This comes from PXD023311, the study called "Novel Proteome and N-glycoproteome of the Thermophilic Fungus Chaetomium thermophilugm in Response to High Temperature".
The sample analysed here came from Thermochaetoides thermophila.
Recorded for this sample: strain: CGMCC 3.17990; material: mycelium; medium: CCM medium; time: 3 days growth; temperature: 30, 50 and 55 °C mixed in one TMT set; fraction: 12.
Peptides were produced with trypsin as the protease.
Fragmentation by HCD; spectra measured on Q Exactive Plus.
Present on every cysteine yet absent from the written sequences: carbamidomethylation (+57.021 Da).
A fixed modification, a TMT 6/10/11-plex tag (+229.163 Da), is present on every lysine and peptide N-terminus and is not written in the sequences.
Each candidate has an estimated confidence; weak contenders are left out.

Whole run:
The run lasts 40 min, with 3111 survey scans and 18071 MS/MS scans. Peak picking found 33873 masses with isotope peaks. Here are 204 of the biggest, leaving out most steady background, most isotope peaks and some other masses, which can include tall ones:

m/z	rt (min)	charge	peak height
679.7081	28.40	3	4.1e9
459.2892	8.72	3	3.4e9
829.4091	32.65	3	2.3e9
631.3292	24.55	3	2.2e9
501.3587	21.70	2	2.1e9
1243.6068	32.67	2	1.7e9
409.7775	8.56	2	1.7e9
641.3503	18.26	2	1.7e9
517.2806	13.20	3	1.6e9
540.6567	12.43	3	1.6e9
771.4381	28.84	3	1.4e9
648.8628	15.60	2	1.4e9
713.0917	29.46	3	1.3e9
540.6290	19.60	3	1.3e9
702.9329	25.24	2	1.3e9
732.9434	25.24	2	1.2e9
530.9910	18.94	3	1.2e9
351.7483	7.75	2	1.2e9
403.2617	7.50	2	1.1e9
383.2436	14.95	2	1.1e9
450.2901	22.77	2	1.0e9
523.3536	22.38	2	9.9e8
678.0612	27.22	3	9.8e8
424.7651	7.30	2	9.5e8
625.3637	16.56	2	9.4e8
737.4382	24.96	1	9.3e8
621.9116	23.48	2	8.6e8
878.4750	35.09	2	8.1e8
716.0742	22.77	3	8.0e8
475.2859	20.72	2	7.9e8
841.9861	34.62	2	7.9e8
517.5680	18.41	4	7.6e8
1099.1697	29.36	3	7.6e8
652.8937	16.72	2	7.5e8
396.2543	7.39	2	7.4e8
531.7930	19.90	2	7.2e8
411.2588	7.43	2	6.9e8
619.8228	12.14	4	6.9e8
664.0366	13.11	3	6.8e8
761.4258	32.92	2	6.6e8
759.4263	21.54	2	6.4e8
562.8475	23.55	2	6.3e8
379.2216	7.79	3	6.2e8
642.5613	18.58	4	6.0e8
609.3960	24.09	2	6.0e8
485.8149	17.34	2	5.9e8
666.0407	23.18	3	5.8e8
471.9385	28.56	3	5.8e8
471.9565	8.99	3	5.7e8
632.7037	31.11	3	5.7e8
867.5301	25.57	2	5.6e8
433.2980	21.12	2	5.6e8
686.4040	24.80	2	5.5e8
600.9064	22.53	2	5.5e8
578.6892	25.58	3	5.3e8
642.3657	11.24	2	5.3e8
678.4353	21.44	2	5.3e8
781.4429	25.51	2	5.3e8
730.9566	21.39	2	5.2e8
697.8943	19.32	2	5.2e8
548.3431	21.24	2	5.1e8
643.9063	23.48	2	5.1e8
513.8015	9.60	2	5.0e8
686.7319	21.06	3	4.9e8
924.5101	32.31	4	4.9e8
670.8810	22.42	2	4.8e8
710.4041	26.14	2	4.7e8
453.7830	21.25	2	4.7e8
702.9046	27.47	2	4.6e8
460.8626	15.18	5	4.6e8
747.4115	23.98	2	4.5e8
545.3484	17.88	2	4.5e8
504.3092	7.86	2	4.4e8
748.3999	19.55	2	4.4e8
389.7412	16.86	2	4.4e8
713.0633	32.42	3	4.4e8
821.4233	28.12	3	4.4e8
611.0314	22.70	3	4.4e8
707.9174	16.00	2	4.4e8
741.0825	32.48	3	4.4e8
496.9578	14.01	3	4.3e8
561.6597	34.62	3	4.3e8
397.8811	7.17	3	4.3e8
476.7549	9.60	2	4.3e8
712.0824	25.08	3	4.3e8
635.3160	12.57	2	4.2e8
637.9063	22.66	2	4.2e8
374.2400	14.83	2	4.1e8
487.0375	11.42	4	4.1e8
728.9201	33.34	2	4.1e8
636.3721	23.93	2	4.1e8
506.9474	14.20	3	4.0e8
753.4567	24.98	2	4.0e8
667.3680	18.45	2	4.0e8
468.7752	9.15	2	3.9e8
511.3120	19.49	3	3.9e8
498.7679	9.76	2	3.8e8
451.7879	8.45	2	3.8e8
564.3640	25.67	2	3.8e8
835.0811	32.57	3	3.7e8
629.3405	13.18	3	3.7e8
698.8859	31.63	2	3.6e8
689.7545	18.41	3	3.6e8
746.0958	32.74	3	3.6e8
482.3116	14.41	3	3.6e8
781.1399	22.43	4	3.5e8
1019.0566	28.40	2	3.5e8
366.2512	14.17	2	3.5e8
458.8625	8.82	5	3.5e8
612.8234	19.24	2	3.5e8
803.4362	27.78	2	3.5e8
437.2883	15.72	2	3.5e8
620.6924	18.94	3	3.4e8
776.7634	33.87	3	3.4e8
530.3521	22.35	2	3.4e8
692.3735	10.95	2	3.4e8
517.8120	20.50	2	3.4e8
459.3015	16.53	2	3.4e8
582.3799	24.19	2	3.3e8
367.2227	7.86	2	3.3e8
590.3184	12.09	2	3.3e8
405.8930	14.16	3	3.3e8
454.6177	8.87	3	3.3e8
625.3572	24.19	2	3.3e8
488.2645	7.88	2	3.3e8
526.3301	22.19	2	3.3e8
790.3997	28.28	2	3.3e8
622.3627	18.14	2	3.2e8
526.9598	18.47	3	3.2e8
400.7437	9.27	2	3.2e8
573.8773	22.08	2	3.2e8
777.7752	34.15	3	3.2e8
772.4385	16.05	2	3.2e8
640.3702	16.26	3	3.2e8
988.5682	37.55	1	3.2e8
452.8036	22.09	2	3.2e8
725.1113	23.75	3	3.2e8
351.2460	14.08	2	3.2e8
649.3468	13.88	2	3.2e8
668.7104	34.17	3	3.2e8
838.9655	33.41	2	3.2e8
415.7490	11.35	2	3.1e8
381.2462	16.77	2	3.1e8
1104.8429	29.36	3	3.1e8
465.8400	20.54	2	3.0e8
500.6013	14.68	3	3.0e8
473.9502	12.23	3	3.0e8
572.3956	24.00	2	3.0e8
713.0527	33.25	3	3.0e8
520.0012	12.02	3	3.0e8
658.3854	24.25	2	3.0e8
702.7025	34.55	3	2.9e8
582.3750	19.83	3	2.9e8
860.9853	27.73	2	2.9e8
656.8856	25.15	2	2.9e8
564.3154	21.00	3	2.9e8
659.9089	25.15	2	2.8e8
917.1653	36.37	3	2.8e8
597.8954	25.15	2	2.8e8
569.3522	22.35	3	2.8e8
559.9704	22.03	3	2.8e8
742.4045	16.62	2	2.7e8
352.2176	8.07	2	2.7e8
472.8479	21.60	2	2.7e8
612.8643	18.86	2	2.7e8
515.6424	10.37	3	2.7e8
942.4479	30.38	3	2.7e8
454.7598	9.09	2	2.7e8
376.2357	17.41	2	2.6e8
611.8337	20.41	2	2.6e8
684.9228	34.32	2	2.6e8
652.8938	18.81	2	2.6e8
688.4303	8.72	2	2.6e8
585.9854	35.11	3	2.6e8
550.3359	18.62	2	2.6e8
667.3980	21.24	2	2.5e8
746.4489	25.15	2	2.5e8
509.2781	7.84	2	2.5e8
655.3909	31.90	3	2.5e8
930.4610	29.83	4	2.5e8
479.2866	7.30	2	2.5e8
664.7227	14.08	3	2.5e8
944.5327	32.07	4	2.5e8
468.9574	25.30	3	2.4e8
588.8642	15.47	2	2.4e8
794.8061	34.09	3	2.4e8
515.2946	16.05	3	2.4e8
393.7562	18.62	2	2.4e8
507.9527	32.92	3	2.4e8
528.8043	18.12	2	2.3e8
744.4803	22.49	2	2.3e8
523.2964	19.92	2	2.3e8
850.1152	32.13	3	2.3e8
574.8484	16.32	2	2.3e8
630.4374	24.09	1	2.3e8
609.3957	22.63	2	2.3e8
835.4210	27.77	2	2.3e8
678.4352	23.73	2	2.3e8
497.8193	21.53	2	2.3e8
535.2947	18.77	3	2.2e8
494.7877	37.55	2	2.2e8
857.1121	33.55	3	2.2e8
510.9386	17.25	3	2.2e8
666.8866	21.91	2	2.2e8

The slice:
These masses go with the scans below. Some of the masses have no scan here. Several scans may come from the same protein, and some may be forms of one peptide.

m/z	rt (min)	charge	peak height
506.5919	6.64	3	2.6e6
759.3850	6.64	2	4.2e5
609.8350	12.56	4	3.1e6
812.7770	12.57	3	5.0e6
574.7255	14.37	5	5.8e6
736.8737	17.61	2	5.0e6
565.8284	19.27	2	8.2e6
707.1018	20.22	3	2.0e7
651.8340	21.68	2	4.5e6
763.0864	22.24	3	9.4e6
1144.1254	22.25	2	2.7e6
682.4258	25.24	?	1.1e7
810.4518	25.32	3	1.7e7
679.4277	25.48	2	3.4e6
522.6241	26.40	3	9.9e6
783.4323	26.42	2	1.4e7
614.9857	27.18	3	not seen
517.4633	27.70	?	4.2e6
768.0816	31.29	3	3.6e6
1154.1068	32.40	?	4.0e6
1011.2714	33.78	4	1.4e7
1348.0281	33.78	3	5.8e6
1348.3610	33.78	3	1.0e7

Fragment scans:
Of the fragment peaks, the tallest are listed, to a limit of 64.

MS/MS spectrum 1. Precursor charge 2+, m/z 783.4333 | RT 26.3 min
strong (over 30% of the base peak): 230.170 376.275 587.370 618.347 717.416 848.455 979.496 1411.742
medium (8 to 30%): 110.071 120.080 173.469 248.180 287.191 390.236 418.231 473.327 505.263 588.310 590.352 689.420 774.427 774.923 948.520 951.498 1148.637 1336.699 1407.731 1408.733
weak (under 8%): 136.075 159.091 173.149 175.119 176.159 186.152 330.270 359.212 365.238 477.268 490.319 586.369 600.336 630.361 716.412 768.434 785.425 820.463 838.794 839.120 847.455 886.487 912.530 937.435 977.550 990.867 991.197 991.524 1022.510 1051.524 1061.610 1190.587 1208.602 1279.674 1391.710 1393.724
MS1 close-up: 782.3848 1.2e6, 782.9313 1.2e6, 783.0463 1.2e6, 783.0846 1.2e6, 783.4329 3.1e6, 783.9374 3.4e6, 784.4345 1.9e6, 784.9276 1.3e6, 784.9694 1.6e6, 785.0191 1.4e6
Suggested sequence: GMSLVMMPNK
Confidence: 99%
Fragment matches: y3 = 587.370, b6 = 848.455, whole tag = 230.170, b5 = 717.416, b7 = 979.496, b4 = 618.347, y1 = 376.275, b3 = 505.263, y6 = 948.520, b2 = 418.231, a4 = 590.352, precursor-NH3^2 = 774.923, a5 = 689.420, y8 = 1148.637, b1 = 287.191, precursor-H2O^2 = 774.427, a2 = 390.236, a7 = 951.498, y7 = 1061.610, a6 = 820.463, y2 = 490.319, a3 = 477.268, b4-H2O = 600.336, b9 = 1190.587, y9 = 1279.674

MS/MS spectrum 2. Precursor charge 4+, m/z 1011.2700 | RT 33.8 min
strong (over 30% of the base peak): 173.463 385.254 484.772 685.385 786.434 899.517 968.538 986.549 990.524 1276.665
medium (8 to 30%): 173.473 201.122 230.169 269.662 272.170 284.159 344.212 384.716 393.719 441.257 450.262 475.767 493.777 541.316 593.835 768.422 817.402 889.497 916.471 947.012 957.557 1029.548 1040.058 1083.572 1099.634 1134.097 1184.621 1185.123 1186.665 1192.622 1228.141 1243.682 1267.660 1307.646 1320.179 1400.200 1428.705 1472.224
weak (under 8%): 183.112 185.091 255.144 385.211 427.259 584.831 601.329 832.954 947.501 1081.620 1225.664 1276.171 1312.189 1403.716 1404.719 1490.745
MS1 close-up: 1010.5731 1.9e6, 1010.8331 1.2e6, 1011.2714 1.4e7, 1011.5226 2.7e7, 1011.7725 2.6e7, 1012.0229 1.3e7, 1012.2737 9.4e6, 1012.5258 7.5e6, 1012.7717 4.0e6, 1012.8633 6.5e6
Suggested sequence: NPPFTLSLSGCSPSTTSVSDLKDYIVSETDLPR
Confidence: 99%
Fragment matches: y21^2 = 1276.665, b7-H2O = 968.538, b5 = 786.434, b4 = 685.385, b7 = 986.549, b6 = 899.517, y3 = 385.254, y15^2 = 990.524, b1 = 344.212, y17^2 = 1083.572, b5-H2O = 768.422, y22^2 = 1320.179, y19^2 iso1 = 1185.123, y24^2 = 1428.705, y13^2 = 889.497, y20^2 = 1228.141, y18^2 = 1134.097, y25^2 = 1472.224, b8 = 1099.634, y7 = 817.402, y10 = 1192.622, y16^2 = 1040.058, b9 = 1186.665, y8 = 916.471, y21-H2O^2 = 1267.660, y9 = 1029.548, y19^2 = 1184.621, whole tag = 230.169, b10 = 1243.682, y11 = 1307.646, y23^2 = 1400.200, LS internal = 201.122, y14^2 = 947.012, y2 = 272.170, LS-H2O internal = 183.112, b12 = 1490.745, b11 iso1 = 1404.719, y2-NH3 = 255.144, b11 = 1403.716, y12^2 = 832.954, SP internal = 185.091, b8-H2O = 1081.620, y5 = 601.329, b10-H2O = 1225.664

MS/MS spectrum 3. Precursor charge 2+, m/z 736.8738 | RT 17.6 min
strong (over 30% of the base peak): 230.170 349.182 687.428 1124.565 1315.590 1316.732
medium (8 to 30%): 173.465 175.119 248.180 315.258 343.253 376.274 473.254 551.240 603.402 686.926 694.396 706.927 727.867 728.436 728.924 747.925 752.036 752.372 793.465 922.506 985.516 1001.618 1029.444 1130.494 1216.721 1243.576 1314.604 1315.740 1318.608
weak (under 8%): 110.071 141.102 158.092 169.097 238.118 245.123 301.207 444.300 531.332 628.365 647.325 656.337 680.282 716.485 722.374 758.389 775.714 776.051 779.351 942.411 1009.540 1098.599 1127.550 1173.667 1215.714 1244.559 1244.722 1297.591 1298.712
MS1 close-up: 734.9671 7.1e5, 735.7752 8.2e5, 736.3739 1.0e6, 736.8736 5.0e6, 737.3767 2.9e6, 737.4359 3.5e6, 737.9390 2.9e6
Suggested sequence: LTSYVESDSSR
Confidence: 99%
Fragment matches: whole tag = 230.170, y3 = 349.182, b8 = 1124.565, y10 = 1130.494, precursor-H2O^2 = 727.867, b5 = 793.465, b6 = 922.506, b1 = 343.253, b4 = 694.396, y1 = 175.119, y5 = 551.240, a1 = 315.258, y9 = 1029.444, b2 = 444.300, b3 = 531.332, y7 = 779.351, y8 = 942.411, y2-NH3 = 245.123, y6 = 680.282, b7 = 1009.540, y1-NH3 = 158.092

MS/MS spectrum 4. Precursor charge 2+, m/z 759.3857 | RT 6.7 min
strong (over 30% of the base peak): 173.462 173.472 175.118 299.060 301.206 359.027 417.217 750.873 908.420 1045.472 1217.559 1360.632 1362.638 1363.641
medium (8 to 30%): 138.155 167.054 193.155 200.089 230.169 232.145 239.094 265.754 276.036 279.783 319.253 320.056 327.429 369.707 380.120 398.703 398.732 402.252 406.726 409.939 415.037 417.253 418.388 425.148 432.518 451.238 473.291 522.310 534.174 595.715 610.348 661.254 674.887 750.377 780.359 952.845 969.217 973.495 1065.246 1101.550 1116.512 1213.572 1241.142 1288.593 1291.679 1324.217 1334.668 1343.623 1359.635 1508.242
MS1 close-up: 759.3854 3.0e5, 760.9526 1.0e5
Suggested sequence: ATAHQYAENGAR
Confidence: 99%
Fragment matches: y9 = 1045.472, y11 = 1217.559, precursor-NH3^2 = 750.873, y8 = 908.420, b1 = 301.206, y4 = 417.217, y1 = 175.118, b4 = 610.348, precursor-H2O^2 = 750.377, b6^2 = 451.238, y7 = 780.359, b2 = 402.252, whole tag = 230.169, b3 = 473.291, y10 = 1116.512, b8 = 1101.550

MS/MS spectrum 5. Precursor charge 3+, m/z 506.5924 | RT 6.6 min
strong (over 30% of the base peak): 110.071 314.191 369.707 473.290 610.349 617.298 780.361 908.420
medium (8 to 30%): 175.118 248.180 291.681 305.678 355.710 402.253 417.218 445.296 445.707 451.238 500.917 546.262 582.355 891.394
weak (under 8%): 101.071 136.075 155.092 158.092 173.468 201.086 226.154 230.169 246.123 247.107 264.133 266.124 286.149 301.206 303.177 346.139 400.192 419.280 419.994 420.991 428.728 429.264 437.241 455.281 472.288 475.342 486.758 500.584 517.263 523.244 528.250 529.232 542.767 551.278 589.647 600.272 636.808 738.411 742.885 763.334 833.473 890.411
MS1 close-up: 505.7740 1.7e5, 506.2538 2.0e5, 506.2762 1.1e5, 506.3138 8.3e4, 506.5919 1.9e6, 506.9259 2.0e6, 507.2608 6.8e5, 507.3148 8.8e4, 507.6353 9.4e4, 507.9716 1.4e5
The same neutral mass as scan 4, in a different charge state and at about the same time. Shared peaks include that scan's b2, b3, b4, b6^2, y1, y4, y7 and y8.
Suggested sequence: ATAHQYAENGAR
Confidence: 99%
Fragment matches: b3 = 473.290, y7 = 780.361, y6 = 617.298, imm(H) = 110.071, b4 = 610.349, b5^2 = 369.707, y8 = 908.420, precursor-NH3^3 = 500.917, b4^2 = 305.678, y5 = 546.262, y4 = 417.218, y8-NH3 = 891.394, a4 = 582.355, b2 = 402.253, a3 = 445.296, y1 = 175.118, y8-H2O^2 = 445.707, b6^2 = 451.238, y4-NH3 = 400.192, y3 = 303.177, y1-NH3 = 158.092, b3-H2O = 455.281, b1 = 301.206, imm(Y) = 136.075, b7^2 = 486.758, y5-H2O = 528.250, y7-NH3 = 763.334, whole tag = 230.169, y9^2 = 523.244, y8-H2O = 890.411, imm(Q) = 101.071, y6-NH3 = 600.272, b5 = 738.411, precursor-H2O^3 = 500.584, y5-NH3 = 529.232, HQ internal = 266.124, b8^2 = 551.278, AE internal = 201.086, b10^2 = 636.808, b8-NH3^2 = 542.767, y3-NH3 = 286.149

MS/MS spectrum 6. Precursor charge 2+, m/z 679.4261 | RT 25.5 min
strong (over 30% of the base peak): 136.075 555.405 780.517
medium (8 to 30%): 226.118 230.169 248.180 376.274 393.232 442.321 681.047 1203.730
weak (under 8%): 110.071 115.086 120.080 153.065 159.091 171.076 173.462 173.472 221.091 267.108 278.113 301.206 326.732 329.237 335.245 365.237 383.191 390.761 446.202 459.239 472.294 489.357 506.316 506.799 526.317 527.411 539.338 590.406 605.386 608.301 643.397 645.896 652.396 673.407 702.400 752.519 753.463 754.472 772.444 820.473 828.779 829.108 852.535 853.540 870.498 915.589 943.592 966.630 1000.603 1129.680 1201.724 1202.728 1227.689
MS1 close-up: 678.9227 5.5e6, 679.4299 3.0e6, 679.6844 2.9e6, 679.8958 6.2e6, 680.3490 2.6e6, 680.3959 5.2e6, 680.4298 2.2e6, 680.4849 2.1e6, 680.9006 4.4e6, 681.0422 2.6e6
Suggested sequence: YIVYTIK
Confidence: 99%
Fragment matches: imm(Y) = 136.075, whole tag = 230.169, y1 = 376.274, b1 = 393.232, b2 = 506.316, b3 = 605.386, y3 = 590.406, a1 = 365.237, y4 = 753.463, y2 = 489.357, y5 = 852.535

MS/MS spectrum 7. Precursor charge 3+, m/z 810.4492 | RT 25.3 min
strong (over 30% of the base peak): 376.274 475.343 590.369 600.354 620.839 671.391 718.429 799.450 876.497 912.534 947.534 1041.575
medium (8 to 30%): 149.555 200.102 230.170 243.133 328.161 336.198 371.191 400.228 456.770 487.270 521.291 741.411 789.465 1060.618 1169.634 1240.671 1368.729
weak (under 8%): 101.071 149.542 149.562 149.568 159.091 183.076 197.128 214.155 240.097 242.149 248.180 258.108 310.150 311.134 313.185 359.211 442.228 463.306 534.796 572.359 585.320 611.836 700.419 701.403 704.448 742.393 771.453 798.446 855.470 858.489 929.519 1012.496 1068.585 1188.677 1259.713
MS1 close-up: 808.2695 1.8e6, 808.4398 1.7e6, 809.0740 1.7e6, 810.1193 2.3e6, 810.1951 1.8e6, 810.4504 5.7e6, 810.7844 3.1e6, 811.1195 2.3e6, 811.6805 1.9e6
Suggested sequence: EQIAQLEQAQIASAQDVK with an M+1 precursor
Confidence: 99%
Fragment matches: b5 = 799.450, y7 = 947.534, y6 = 876.497, b7 = 1041.575, b6 = 912.534, y2 = 475.343, y1 = 376.274, y4 = 718.429, b4 = 671.391, b3 = 600.354, y3 = 590.369, y5 = 789.465, y8 = 1060.618, AQ internal = 200.102, b9 = 1240.671, b8 = 1169.634, whole tag = 230.170, b2 = 487.270, QLE internal = 371.191, LE internal = 243.133, QAQ internal = 328.161, b10 = 1368.729, y9 = 1188.677, y4-NH3 = 701.403, EQ-H2O internal = 240.097, imm(Q) = 101.071, y5-H2O = 771.453, EQ internal = 258.108, QI-CO internal = 214.155, y7-H2O = 929.519, a3 = 572.359, y10 = 1259.713, QIA internal = 313.185, QI internal = 242.149, y6-H2O = 858.489, AQLE internal = 442.228, y4-H2O = 700.419, b1 = 359.211

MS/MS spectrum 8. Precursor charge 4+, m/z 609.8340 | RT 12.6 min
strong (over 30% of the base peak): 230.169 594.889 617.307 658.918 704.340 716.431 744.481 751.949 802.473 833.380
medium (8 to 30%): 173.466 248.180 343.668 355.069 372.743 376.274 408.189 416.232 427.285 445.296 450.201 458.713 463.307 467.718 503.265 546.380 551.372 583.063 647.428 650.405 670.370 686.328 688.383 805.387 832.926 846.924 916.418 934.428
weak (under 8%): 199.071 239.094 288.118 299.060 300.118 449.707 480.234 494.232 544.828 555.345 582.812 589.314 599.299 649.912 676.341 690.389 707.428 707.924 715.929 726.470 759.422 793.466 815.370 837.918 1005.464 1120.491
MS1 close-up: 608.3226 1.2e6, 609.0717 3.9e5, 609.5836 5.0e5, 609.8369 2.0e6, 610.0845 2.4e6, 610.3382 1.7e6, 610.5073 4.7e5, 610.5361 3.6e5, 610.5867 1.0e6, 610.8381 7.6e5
Suggested sequence: DASNSETADQSKPTGIK
Confidence: 99%
Fragment matches: y5 = 744.481, y9^2 = 716.431, b6 = 833.380, b4 = 617.307, y7^2 = 594.889, y10^2 = 751.949, b5 = 704.340, y11^2 = 802.473, whole tag = 230.169, y8^2 = 658.918, y1 = 376.274, y6^2 = 551.372, b5-H2O = 686.328, SK-H2O internal = 427.285, y3 = 546.380, b3 = 503.265, y4 = 647.428, b12^2 = 846.924, b7 = 934.428, y5^2 = 372.743, y8-NH3^2 = 650.405, b7-H2O = 916.418, a6 = 805.387, DQSK internal = 688.383, SK internal = 445.296, b2 = 416.232, y9-NH3^2 = 707.924, b9 = 1120.491, b8 = 1005.464, TAD internal = 288.118, b4-H2O = 599.299, y5-H2O = 726.470, y8-H2O^2 = 649.912, a4 = 589.314, a5 = 676.341, y11-H2O^2 = 793.466, b6-H2O = 815.370, b12-H2O^2 = 837.918, y9-H2O^2 = 707.428

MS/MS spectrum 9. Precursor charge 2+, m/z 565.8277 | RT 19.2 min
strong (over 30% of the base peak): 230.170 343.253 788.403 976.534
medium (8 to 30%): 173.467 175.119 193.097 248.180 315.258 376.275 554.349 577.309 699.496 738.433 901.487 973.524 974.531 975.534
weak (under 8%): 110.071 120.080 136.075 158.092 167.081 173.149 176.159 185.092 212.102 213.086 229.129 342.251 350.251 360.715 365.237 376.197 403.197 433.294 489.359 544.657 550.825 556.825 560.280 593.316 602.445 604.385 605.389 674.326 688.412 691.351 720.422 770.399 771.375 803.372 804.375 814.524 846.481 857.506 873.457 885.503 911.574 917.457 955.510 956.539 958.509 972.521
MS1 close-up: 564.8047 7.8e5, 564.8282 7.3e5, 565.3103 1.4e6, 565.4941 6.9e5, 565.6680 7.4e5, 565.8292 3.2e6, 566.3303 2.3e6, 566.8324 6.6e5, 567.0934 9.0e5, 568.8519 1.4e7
Suggested sequence: LPNPSFAR
Confidence: 99%
Fragment matches: y7 = 788.403, whole tag = 230.170, b1 = 343.253, a1 = 315.258, y1 = 175.119, b3 = 554.349, y5 = 577.309, b5 = 738.433, imm(F) = 120.080, b6 = 885.503, b7 = 956.539, y5-NH3 = 560.280, y7-NH3 = 771.375, precursor-H2O^2 = 556.825, b5-H2O = 720.422, y1-NH3 = 158.092, y2-NH3 = 229.129, a6 = 857.506, PN internal = 212.102, y6-NH3 = 674.326, y3-NH3 = 376.197, y7-H2O = 770.399, y6 = 691.351, PS-H2O internal = 167.081, PS internal = 185.092, PSFA internal = 403.197

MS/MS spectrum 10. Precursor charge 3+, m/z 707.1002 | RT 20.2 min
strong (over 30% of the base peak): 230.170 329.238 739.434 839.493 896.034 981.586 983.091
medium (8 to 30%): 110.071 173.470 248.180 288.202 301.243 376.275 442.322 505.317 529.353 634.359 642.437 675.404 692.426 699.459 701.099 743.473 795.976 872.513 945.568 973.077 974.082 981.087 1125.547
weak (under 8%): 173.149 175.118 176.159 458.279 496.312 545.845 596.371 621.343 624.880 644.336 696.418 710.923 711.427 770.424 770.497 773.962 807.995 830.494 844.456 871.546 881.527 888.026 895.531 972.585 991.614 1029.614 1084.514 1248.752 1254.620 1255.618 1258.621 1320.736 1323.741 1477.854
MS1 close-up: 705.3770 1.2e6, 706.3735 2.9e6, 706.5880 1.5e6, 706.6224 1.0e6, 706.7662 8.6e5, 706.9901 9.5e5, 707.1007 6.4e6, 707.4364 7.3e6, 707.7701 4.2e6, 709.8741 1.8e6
Suggested sequence: VLSIGATGTVKEEK
Confidence: 99%
Fragment matches: whole tag = 230.170, y13^2 = 896.034, b1 = 329.238, y10^2 = 739.434, y12^2 = 839.493, y1 = 376.275, precursor-H2O^3 = 701.099, b2 = 442.322, a1 = 301.243, b3 = 529.353, y11^2 = 795.976, y2 = 505.317, y8^2 = 675.404, b13^2 = 872.513, b11^2 = 743.473, b5 = 699.459, b4 = 642.437, y3 = 634.359, y7^2 = 624.880, y4 = 991.614, b6 = 770.497, b12^2 = 807.995, y4^2 = 496.312, y5^2 = 545.845, b7 = 871.546, y9^2 iso1 = 711.427, y10 = 1477.854, y9^2 = 710.923, y7 = 1248.752, b9 = 1029.614, y6^2 = 596.371

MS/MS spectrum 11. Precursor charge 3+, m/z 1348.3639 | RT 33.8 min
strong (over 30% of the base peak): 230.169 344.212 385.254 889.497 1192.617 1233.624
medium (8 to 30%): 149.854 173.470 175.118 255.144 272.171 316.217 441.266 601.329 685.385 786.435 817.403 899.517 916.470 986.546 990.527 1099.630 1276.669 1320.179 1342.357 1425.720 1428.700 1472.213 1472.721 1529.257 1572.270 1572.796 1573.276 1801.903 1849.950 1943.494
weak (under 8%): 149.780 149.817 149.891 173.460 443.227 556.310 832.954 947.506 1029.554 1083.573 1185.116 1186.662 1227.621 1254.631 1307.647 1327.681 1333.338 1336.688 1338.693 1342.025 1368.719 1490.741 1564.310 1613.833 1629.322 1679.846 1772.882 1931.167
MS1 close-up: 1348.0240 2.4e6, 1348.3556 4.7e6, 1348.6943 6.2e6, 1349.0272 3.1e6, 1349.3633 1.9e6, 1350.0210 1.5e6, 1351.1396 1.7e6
Suggested sequence: NPPFTLSLSGCSPSTTSVSDLKDYIVSETDLPR with an M+1 precursor
Confidence: 99%
Fragment matches: b1 = 344.212, y3 = 385.254, y32^3 = 1233.624, y13^2 = 889.497, whole tag = 230.169, y10 = 1192.617, precursor-NH3^3 = 1342.357, b12-H2O = 1472.721, y7 = 817.403, y21^2 = 1276.669, a1 = 316.217, y2 = 272.171, b7 = 986.546, y8 = 916.470, b4 = 685.385, b6 = 899.517, y5 = 601.329, b5 = 786.435, b2 = 441.266, y24^2 = 1428.700, b23^2 = 1425.720, y32^2 = 1849.950, y15^2 = 990.527, y22^2 = 1320.179, y25^2 = 1472.213, y1 = 175.118, y2-NH3 = 255.144, b8 = 1099.630, y27^2 = 1572.270, y9 = 1029.554, b9 = 1186.662, y17^2 = 1083.573, y12^2 = 832.954, b12 = 1490.741, y11 = 1307.647, PPFTL internal = 556.310, precursor-H2O^3 = 1342.025, PPFT internal = 443.227

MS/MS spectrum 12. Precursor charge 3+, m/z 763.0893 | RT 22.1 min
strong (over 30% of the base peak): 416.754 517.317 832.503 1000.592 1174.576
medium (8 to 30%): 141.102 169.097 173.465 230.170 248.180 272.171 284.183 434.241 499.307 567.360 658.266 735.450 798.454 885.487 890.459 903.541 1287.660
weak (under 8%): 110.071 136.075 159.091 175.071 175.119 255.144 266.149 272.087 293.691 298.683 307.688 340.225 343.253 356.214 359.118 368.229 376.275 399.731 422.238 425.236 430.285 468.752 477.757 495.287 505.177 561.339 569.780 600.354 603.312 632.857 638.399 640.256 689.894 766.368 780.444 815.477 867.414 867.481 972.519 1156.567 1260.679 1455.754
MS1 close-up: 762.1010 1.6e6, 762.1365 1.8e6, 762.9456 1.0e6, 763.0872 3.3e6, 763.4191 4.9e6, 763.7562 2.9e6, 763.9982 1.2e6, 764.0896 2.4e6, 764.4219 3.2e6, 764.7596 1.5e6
Suggested sequence: LSSPPSSSSDLPAPPAPVVPR
Confidence: 99%
Fragment matches: y10 = 1000.592, y8^2 = 416.754, y8 = 832.503, b10 = 1174.576, b3 = 517.317, y7 = 735.450, y5 = 567.360, b6 = 798.454, b11 = 1287.660, PA internal = 169.097, y9 = 903.541, whole tag = 230.170, b3-H2O = 499.307, y2 = 272.171, b7 = 885.487, PA-CO internal = 141.102, PAPPA internal = 434.241, y5^2 = 284.183, b2 = 430.285, PAP internal = 266.149, PPAPVV internal = 561.339, y7^2 = 368.229, y1 = 175.119, y6 = 638.399, b6-H2O = 780.444, b1 = 343.253, y8-NH3 = 815.477, b8 = 972.519, b7-H2O = 867.481, b13 = 1455.754, SS internal = 175.071, y2-NH3 = 255.144, b10-H2O = 1156.567

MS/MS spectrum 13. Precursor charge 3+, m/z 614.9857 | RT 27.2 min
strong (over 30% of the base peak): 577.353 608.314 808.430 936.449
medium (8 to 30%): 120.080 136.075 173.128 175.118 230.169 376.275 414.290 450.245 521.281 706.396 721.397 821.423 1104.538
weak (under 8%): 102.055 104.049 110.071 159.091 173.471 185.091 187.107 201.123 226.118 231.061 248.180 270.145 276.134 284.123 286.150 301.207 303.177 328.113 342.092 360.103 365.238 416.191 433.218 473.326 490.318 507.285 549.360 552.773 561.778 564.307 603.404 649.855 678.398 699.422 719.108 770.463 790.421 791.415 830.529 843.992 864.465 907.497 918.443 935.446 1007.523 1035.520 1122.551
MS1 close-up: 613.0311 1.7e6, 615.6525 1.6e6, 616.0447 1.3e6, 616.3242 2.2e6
Suggested sequence: ALYEDDVSLSAFQR
Confidence: 99%
Fragment matches: b6 = 936.449, y7 = 808.430, y5 = 608.314, b3 = 577.353, y6 = 721.397, b2 = 414.290, b5 = 821.423, b4 = 706.396, y4 = 521.281, b8-H2O = 1104.538, y1 = 175.118, y3 = 450.245, whole tag = 230.169, SL-CO internal = 173.128, imm(Y) = 136.075, imm(F) = 120.080, b7 = 1035.520, b1 = 301.207, b8 = 1122.551, y2-NH3 = 286.150, DD internal = 231.061, VS internal = 187.107, y7-H2O = 790.421, y8 = 907.497, b6-H2O = 918.443, SL internal = 201.123, imm(E) = 102.055, y3-NH3 = 433.218, y2 = 303.177, FQ internal = 276.134, EDD internal = 360.103, EDD-H2O internal = 342.092, a3 = 549.360, a7 = 1007.523, a4 = 678.398

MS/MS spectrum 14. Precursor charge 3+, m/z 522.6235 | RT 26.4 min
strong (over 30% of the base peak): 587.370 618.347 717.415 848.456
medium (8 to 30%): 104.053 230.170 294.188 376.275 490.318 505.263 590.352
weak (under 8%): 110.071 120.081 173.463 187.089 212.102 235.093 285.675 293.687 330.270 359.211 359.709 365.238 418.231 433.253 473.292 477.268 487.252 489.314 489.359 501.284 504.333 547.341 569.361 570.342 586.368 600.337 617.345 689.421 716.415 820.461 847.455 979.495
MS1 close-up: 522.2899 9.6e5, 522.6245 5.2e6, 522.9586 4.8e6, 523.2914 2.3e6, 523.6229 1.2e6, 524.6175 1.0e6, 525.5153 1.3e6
Same neutral mass as scan 1, in a different charge state and at about the same time. Shared peaks include that scan's b3, b4, b5, b6, b7, y1, y2 and y3.
Suggested sequence: GMSLVMMPNK
Confidence: 99%
Fragment matches: y3 = 587.370, b5 = 717.415, b4 = 618.347, b6 = 848.456, y3^2 = 294.188, y2 = 490.318, imm(M) = 104.053, y1 = 376.275, b3 = 505.263, whole tag = 230.170, a4 = 590.352, a5 = 689.421, b7 = 979.495, a6 = 820.461, y3-NH3^2 = 285.675, y2-NH3 = 473.292, b2 = 418.231, y3-NH3 = 570.342, y4^2 = 359.709, b4-H2O = 600.337, b3-H2O = 487.252, y3-H2O = 569.361, PN internal = 212.102, a3 = 477.268

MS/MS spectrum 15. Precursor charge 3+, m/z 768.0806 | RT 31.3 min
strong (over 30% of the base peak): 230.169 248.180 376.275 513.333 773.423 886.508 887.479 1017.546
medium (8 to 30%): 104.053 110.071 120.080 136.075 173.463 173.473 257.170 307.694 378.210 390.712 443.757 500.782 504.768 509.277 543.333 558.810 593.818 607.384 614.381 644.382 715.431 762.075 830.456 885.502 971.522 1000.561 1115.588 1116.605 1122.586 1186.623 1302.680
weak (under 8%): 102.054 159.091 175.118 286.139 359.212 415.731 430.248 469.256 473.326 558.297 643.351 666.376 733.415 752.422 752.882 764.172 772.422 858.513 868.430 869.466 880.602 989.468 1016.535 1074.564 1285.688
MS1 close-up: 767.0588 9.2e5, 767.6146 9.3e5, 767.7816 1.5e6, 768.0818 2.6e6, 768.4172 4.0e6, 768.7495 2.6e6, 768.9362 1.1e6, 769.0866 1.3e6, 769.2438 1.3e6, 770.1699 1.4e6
Suggested sequence: EAITEIMVADLGDTTHK
Confidence: 99%
Fragment matches: b5 = 773.423, b6 = 886.508, b7 = 1017.546, y6 = 887.479, y1 = 376.275, whole tag = 230.169, y2 = 513.333, y9 = 1186.623, y8 = 1115.588, y4 = 715.431, b10 = 1302.680, imm(H) = 110.071, y3 = 614.381, b8 = 1116.605, y5 = 830.456, y7 = 1000.561, imm(M) = 104.053, b3 = 543.333, y7^2 = 500.782, y2^2 = 257.170, b4 = 644.382, y9^2 = 593.818, precursor-H2O^3 = 762.075, y3^2 = 307.694, VAD internal = 286.139, y10 = 1285.688, b2 = 430.248, y8^2 = 558.297, imm(E) = 102.054, y6-H2O = 869.466, a6 = 858.513, y10^2 = 643.351, b1 = 359.212, y5^2 = 415.731

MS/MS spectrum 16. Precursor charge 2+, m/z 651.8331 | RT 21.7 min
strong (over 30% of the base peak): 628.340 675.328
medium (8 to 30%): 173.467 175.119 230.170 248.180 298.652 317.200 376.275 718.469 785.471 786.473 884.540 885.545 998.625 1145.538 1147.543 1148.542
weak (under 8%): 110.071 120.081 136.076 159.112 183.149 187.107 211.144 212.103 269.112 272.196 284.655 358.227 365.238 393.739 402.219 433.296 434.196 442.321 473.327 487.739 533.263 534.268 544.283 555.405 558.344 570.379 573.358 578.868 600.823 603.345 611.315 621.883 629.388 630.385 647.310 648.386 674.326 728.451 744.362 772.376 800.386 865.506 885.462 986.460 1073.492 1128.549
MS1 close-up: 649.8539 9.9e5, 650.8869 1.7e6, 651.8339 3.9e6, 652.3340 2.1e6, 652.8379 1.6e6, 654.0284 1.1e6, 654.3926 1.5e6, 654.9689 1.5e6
Suggested sequence: SWGDPLQDR
Confidence: 99%
Fragment matches: y5 = 628.340, b4 = 675.328, y1 = 175.119, whole tag = 230.170, b1 = 317.200, b8 = 1128.549, y5-NH3 = 611.315, b6 = 885.462, y8 = 986.460, b5 = 772.376, y7 = 800.386

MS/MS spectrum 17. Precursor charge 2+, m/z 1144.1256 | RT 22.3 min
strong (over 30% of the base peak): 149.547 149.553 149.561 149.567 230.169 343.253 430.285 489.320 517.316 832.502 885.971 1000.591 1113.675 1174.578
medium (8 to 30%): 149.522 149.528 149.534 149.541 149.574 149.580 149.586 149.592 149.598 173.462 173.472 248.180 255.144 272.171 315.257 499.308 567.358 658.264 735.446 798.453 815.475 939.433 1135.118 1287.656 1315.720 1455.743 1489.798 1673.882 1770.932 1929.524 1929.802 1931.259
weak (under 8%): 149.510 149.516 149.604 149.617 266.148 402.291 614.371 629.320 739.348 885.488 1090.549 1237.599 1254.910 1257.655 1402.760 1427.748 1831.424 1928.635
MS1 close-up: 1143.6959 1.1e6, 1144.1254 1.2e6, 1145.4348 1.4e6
The same neutral mass as scan 12, at another charge and at about the same time. Recurring here: scan 12's b10, b11, b13, y2, y5, y7, y8 and y10.
Suggested sequence: LSSPPSSSSDLPAPPAPVVPR
Confidence: 99%
Fragment matches: y11 = 1113.675, b3 = 517.316, y10 = 1000.591, b10 = 1174.578, y8 = 832.502, y18^2 = 885.971, whole tag = 230.169, b2 = 430.285, b1 = 343.253, a3 = 489.320, precursor-H2O^2 = 1135.118, b3-H2O = 499.308, y18 = 1770.932, y5 = 567.358, b11 = 1287.656, y17 = 1673.882, a1 = 315.257, b13 = 1455.743, y2 = 272.171, y8-NH3 = 815.475, y15 = 1489.798, y7 = 735.446, y2-NH3 = 255.144, y13 = 1315.720, b6 = 798.453, a2 = 402.291, PAP internal = 266.148, a13 = 1427.748, b4 = 614.371, b7 = 885.488, y14 = 1402.760

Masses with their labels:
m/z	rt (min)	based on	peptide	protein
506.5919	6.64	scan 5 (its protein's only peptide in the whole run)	ATAHQYAENGAR	Uncharacterized protein (G0RZ45) (rests on one peptide)
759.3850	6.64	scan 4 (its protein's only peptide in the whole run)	ATAHQYAENGAR	Uncharacterized protein (G0RZ45) (rests on one peptide)
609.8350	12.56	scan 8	DASNSETADQSKPTGIK	Uncharacterized protein (G0S9Q0)
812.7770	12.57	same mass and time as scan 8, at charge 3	DASNSETADQSKPTGIK	Uncharacterized protein (G0S9Q0)
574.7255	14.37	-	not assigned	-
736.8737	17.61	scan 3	LTSYVESDSSR	Uncharacterized protein (G0S9Q0)
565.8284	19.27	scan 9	LPNPSFAR	Protein CFT1 (G0SCW0)
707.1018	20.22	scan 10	VLSIGATGTVKEEK	Elongation factor 1-alpha (G0SAK6)
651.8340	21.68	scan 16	SWGDPLQDR	mRNA-capping enzyme subunit alpha (G0S4P1)
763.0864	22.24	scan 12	LSSPPSSSSDLPAPPAPVVPR	Ubiquitin-like domain-containing protein (G0RYB1)
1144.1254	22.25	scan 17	LSSPPSSSSDLPAPPAPVVPR	Ubiquitin-like domain-containing protein (G0RYB1)
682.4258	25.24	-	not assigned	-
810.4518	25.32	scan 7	EQIAQLEQAQIASAQDVK with an M+1 precursor	mRNA-capping enzyme subunit alpha (G0S4P1)
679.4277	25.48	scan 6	YIVYTIK	mRNA-capping enzyme subunit alpha (G0S4P1)
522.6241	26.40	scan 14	GMSLVMMPNK	Elongation factor 1-alpha (G0SAK6)
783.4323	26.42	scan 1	GMSLVMMPNK	Elongation factor 1-alpha (G0SAK6)
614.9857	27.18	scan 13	ALYEDDVSLSAFQR	Uncharacterized protein (G0S9Q0)
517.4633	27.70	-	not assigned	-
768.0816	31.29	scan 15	EAITEIMVADLGDTTHK	Protein CFT1 (G0SCW0)
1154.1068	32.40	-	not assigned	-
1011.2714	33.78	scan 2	NPPFTLSLSGCSPSTTSVSDLKDYIVSETDLPR	Ubiquitin-like domain-containing protein (G0RYB1)
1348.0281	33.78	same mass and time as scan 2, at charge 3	NPPFTLSLSGCSPSTTSVSDLKDYIVSETDLPR	Ubiquitin-like domain-containing protein (G0RYB1)
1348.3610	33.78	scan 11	NPPFTLSLSGCSPSTTSVSDLKDYIVSETDLPR with an M+1 precursor	Ubiquitin-like domain-containing protein (G0RYB1)

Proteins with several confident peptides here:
- Scans 1, 10 and 14: 2 peptides of Elongation factor 1-alpha (CTHT_0042620, G0SAK6, Chaetomium thermophilum). These scans cover residues 168-181 and 546-555 of its 718 residues.
- Scans 2, 11, 12 and 17: 2 peptides of Ubiquitin-like domain-containing protein (CTHT_0006060, G0RYB1, Chaetomium thermophilum). These scans cover residues 55-75 and 88-120 of its 273 residues.
- Scans 3, 8 and 13: 3 peptides of Uncharacterized protein (CTHT_0046680, G0S9Q0, Chaetomium thermophilum). These scans cover residues 180-193, 316-332 and 653-663 of its 1008 residues.
- Scans 6, 7 and 16: 3 peptides of mRNA-capping enzyme subunit alpha (CTHT_0023020, G0S4P1, Chaetomium thermophilum). These scans cover residues 115-121, 545-562 and 965-973 of its 1043 residues.
- Scans 9 and 15: 2 peptides of Protein CFT1 (CTHT_0058560, G0SCW0, Chaetomium thermophilum). These scans cover residues 840-856 and 894-901 of its 1460 residues.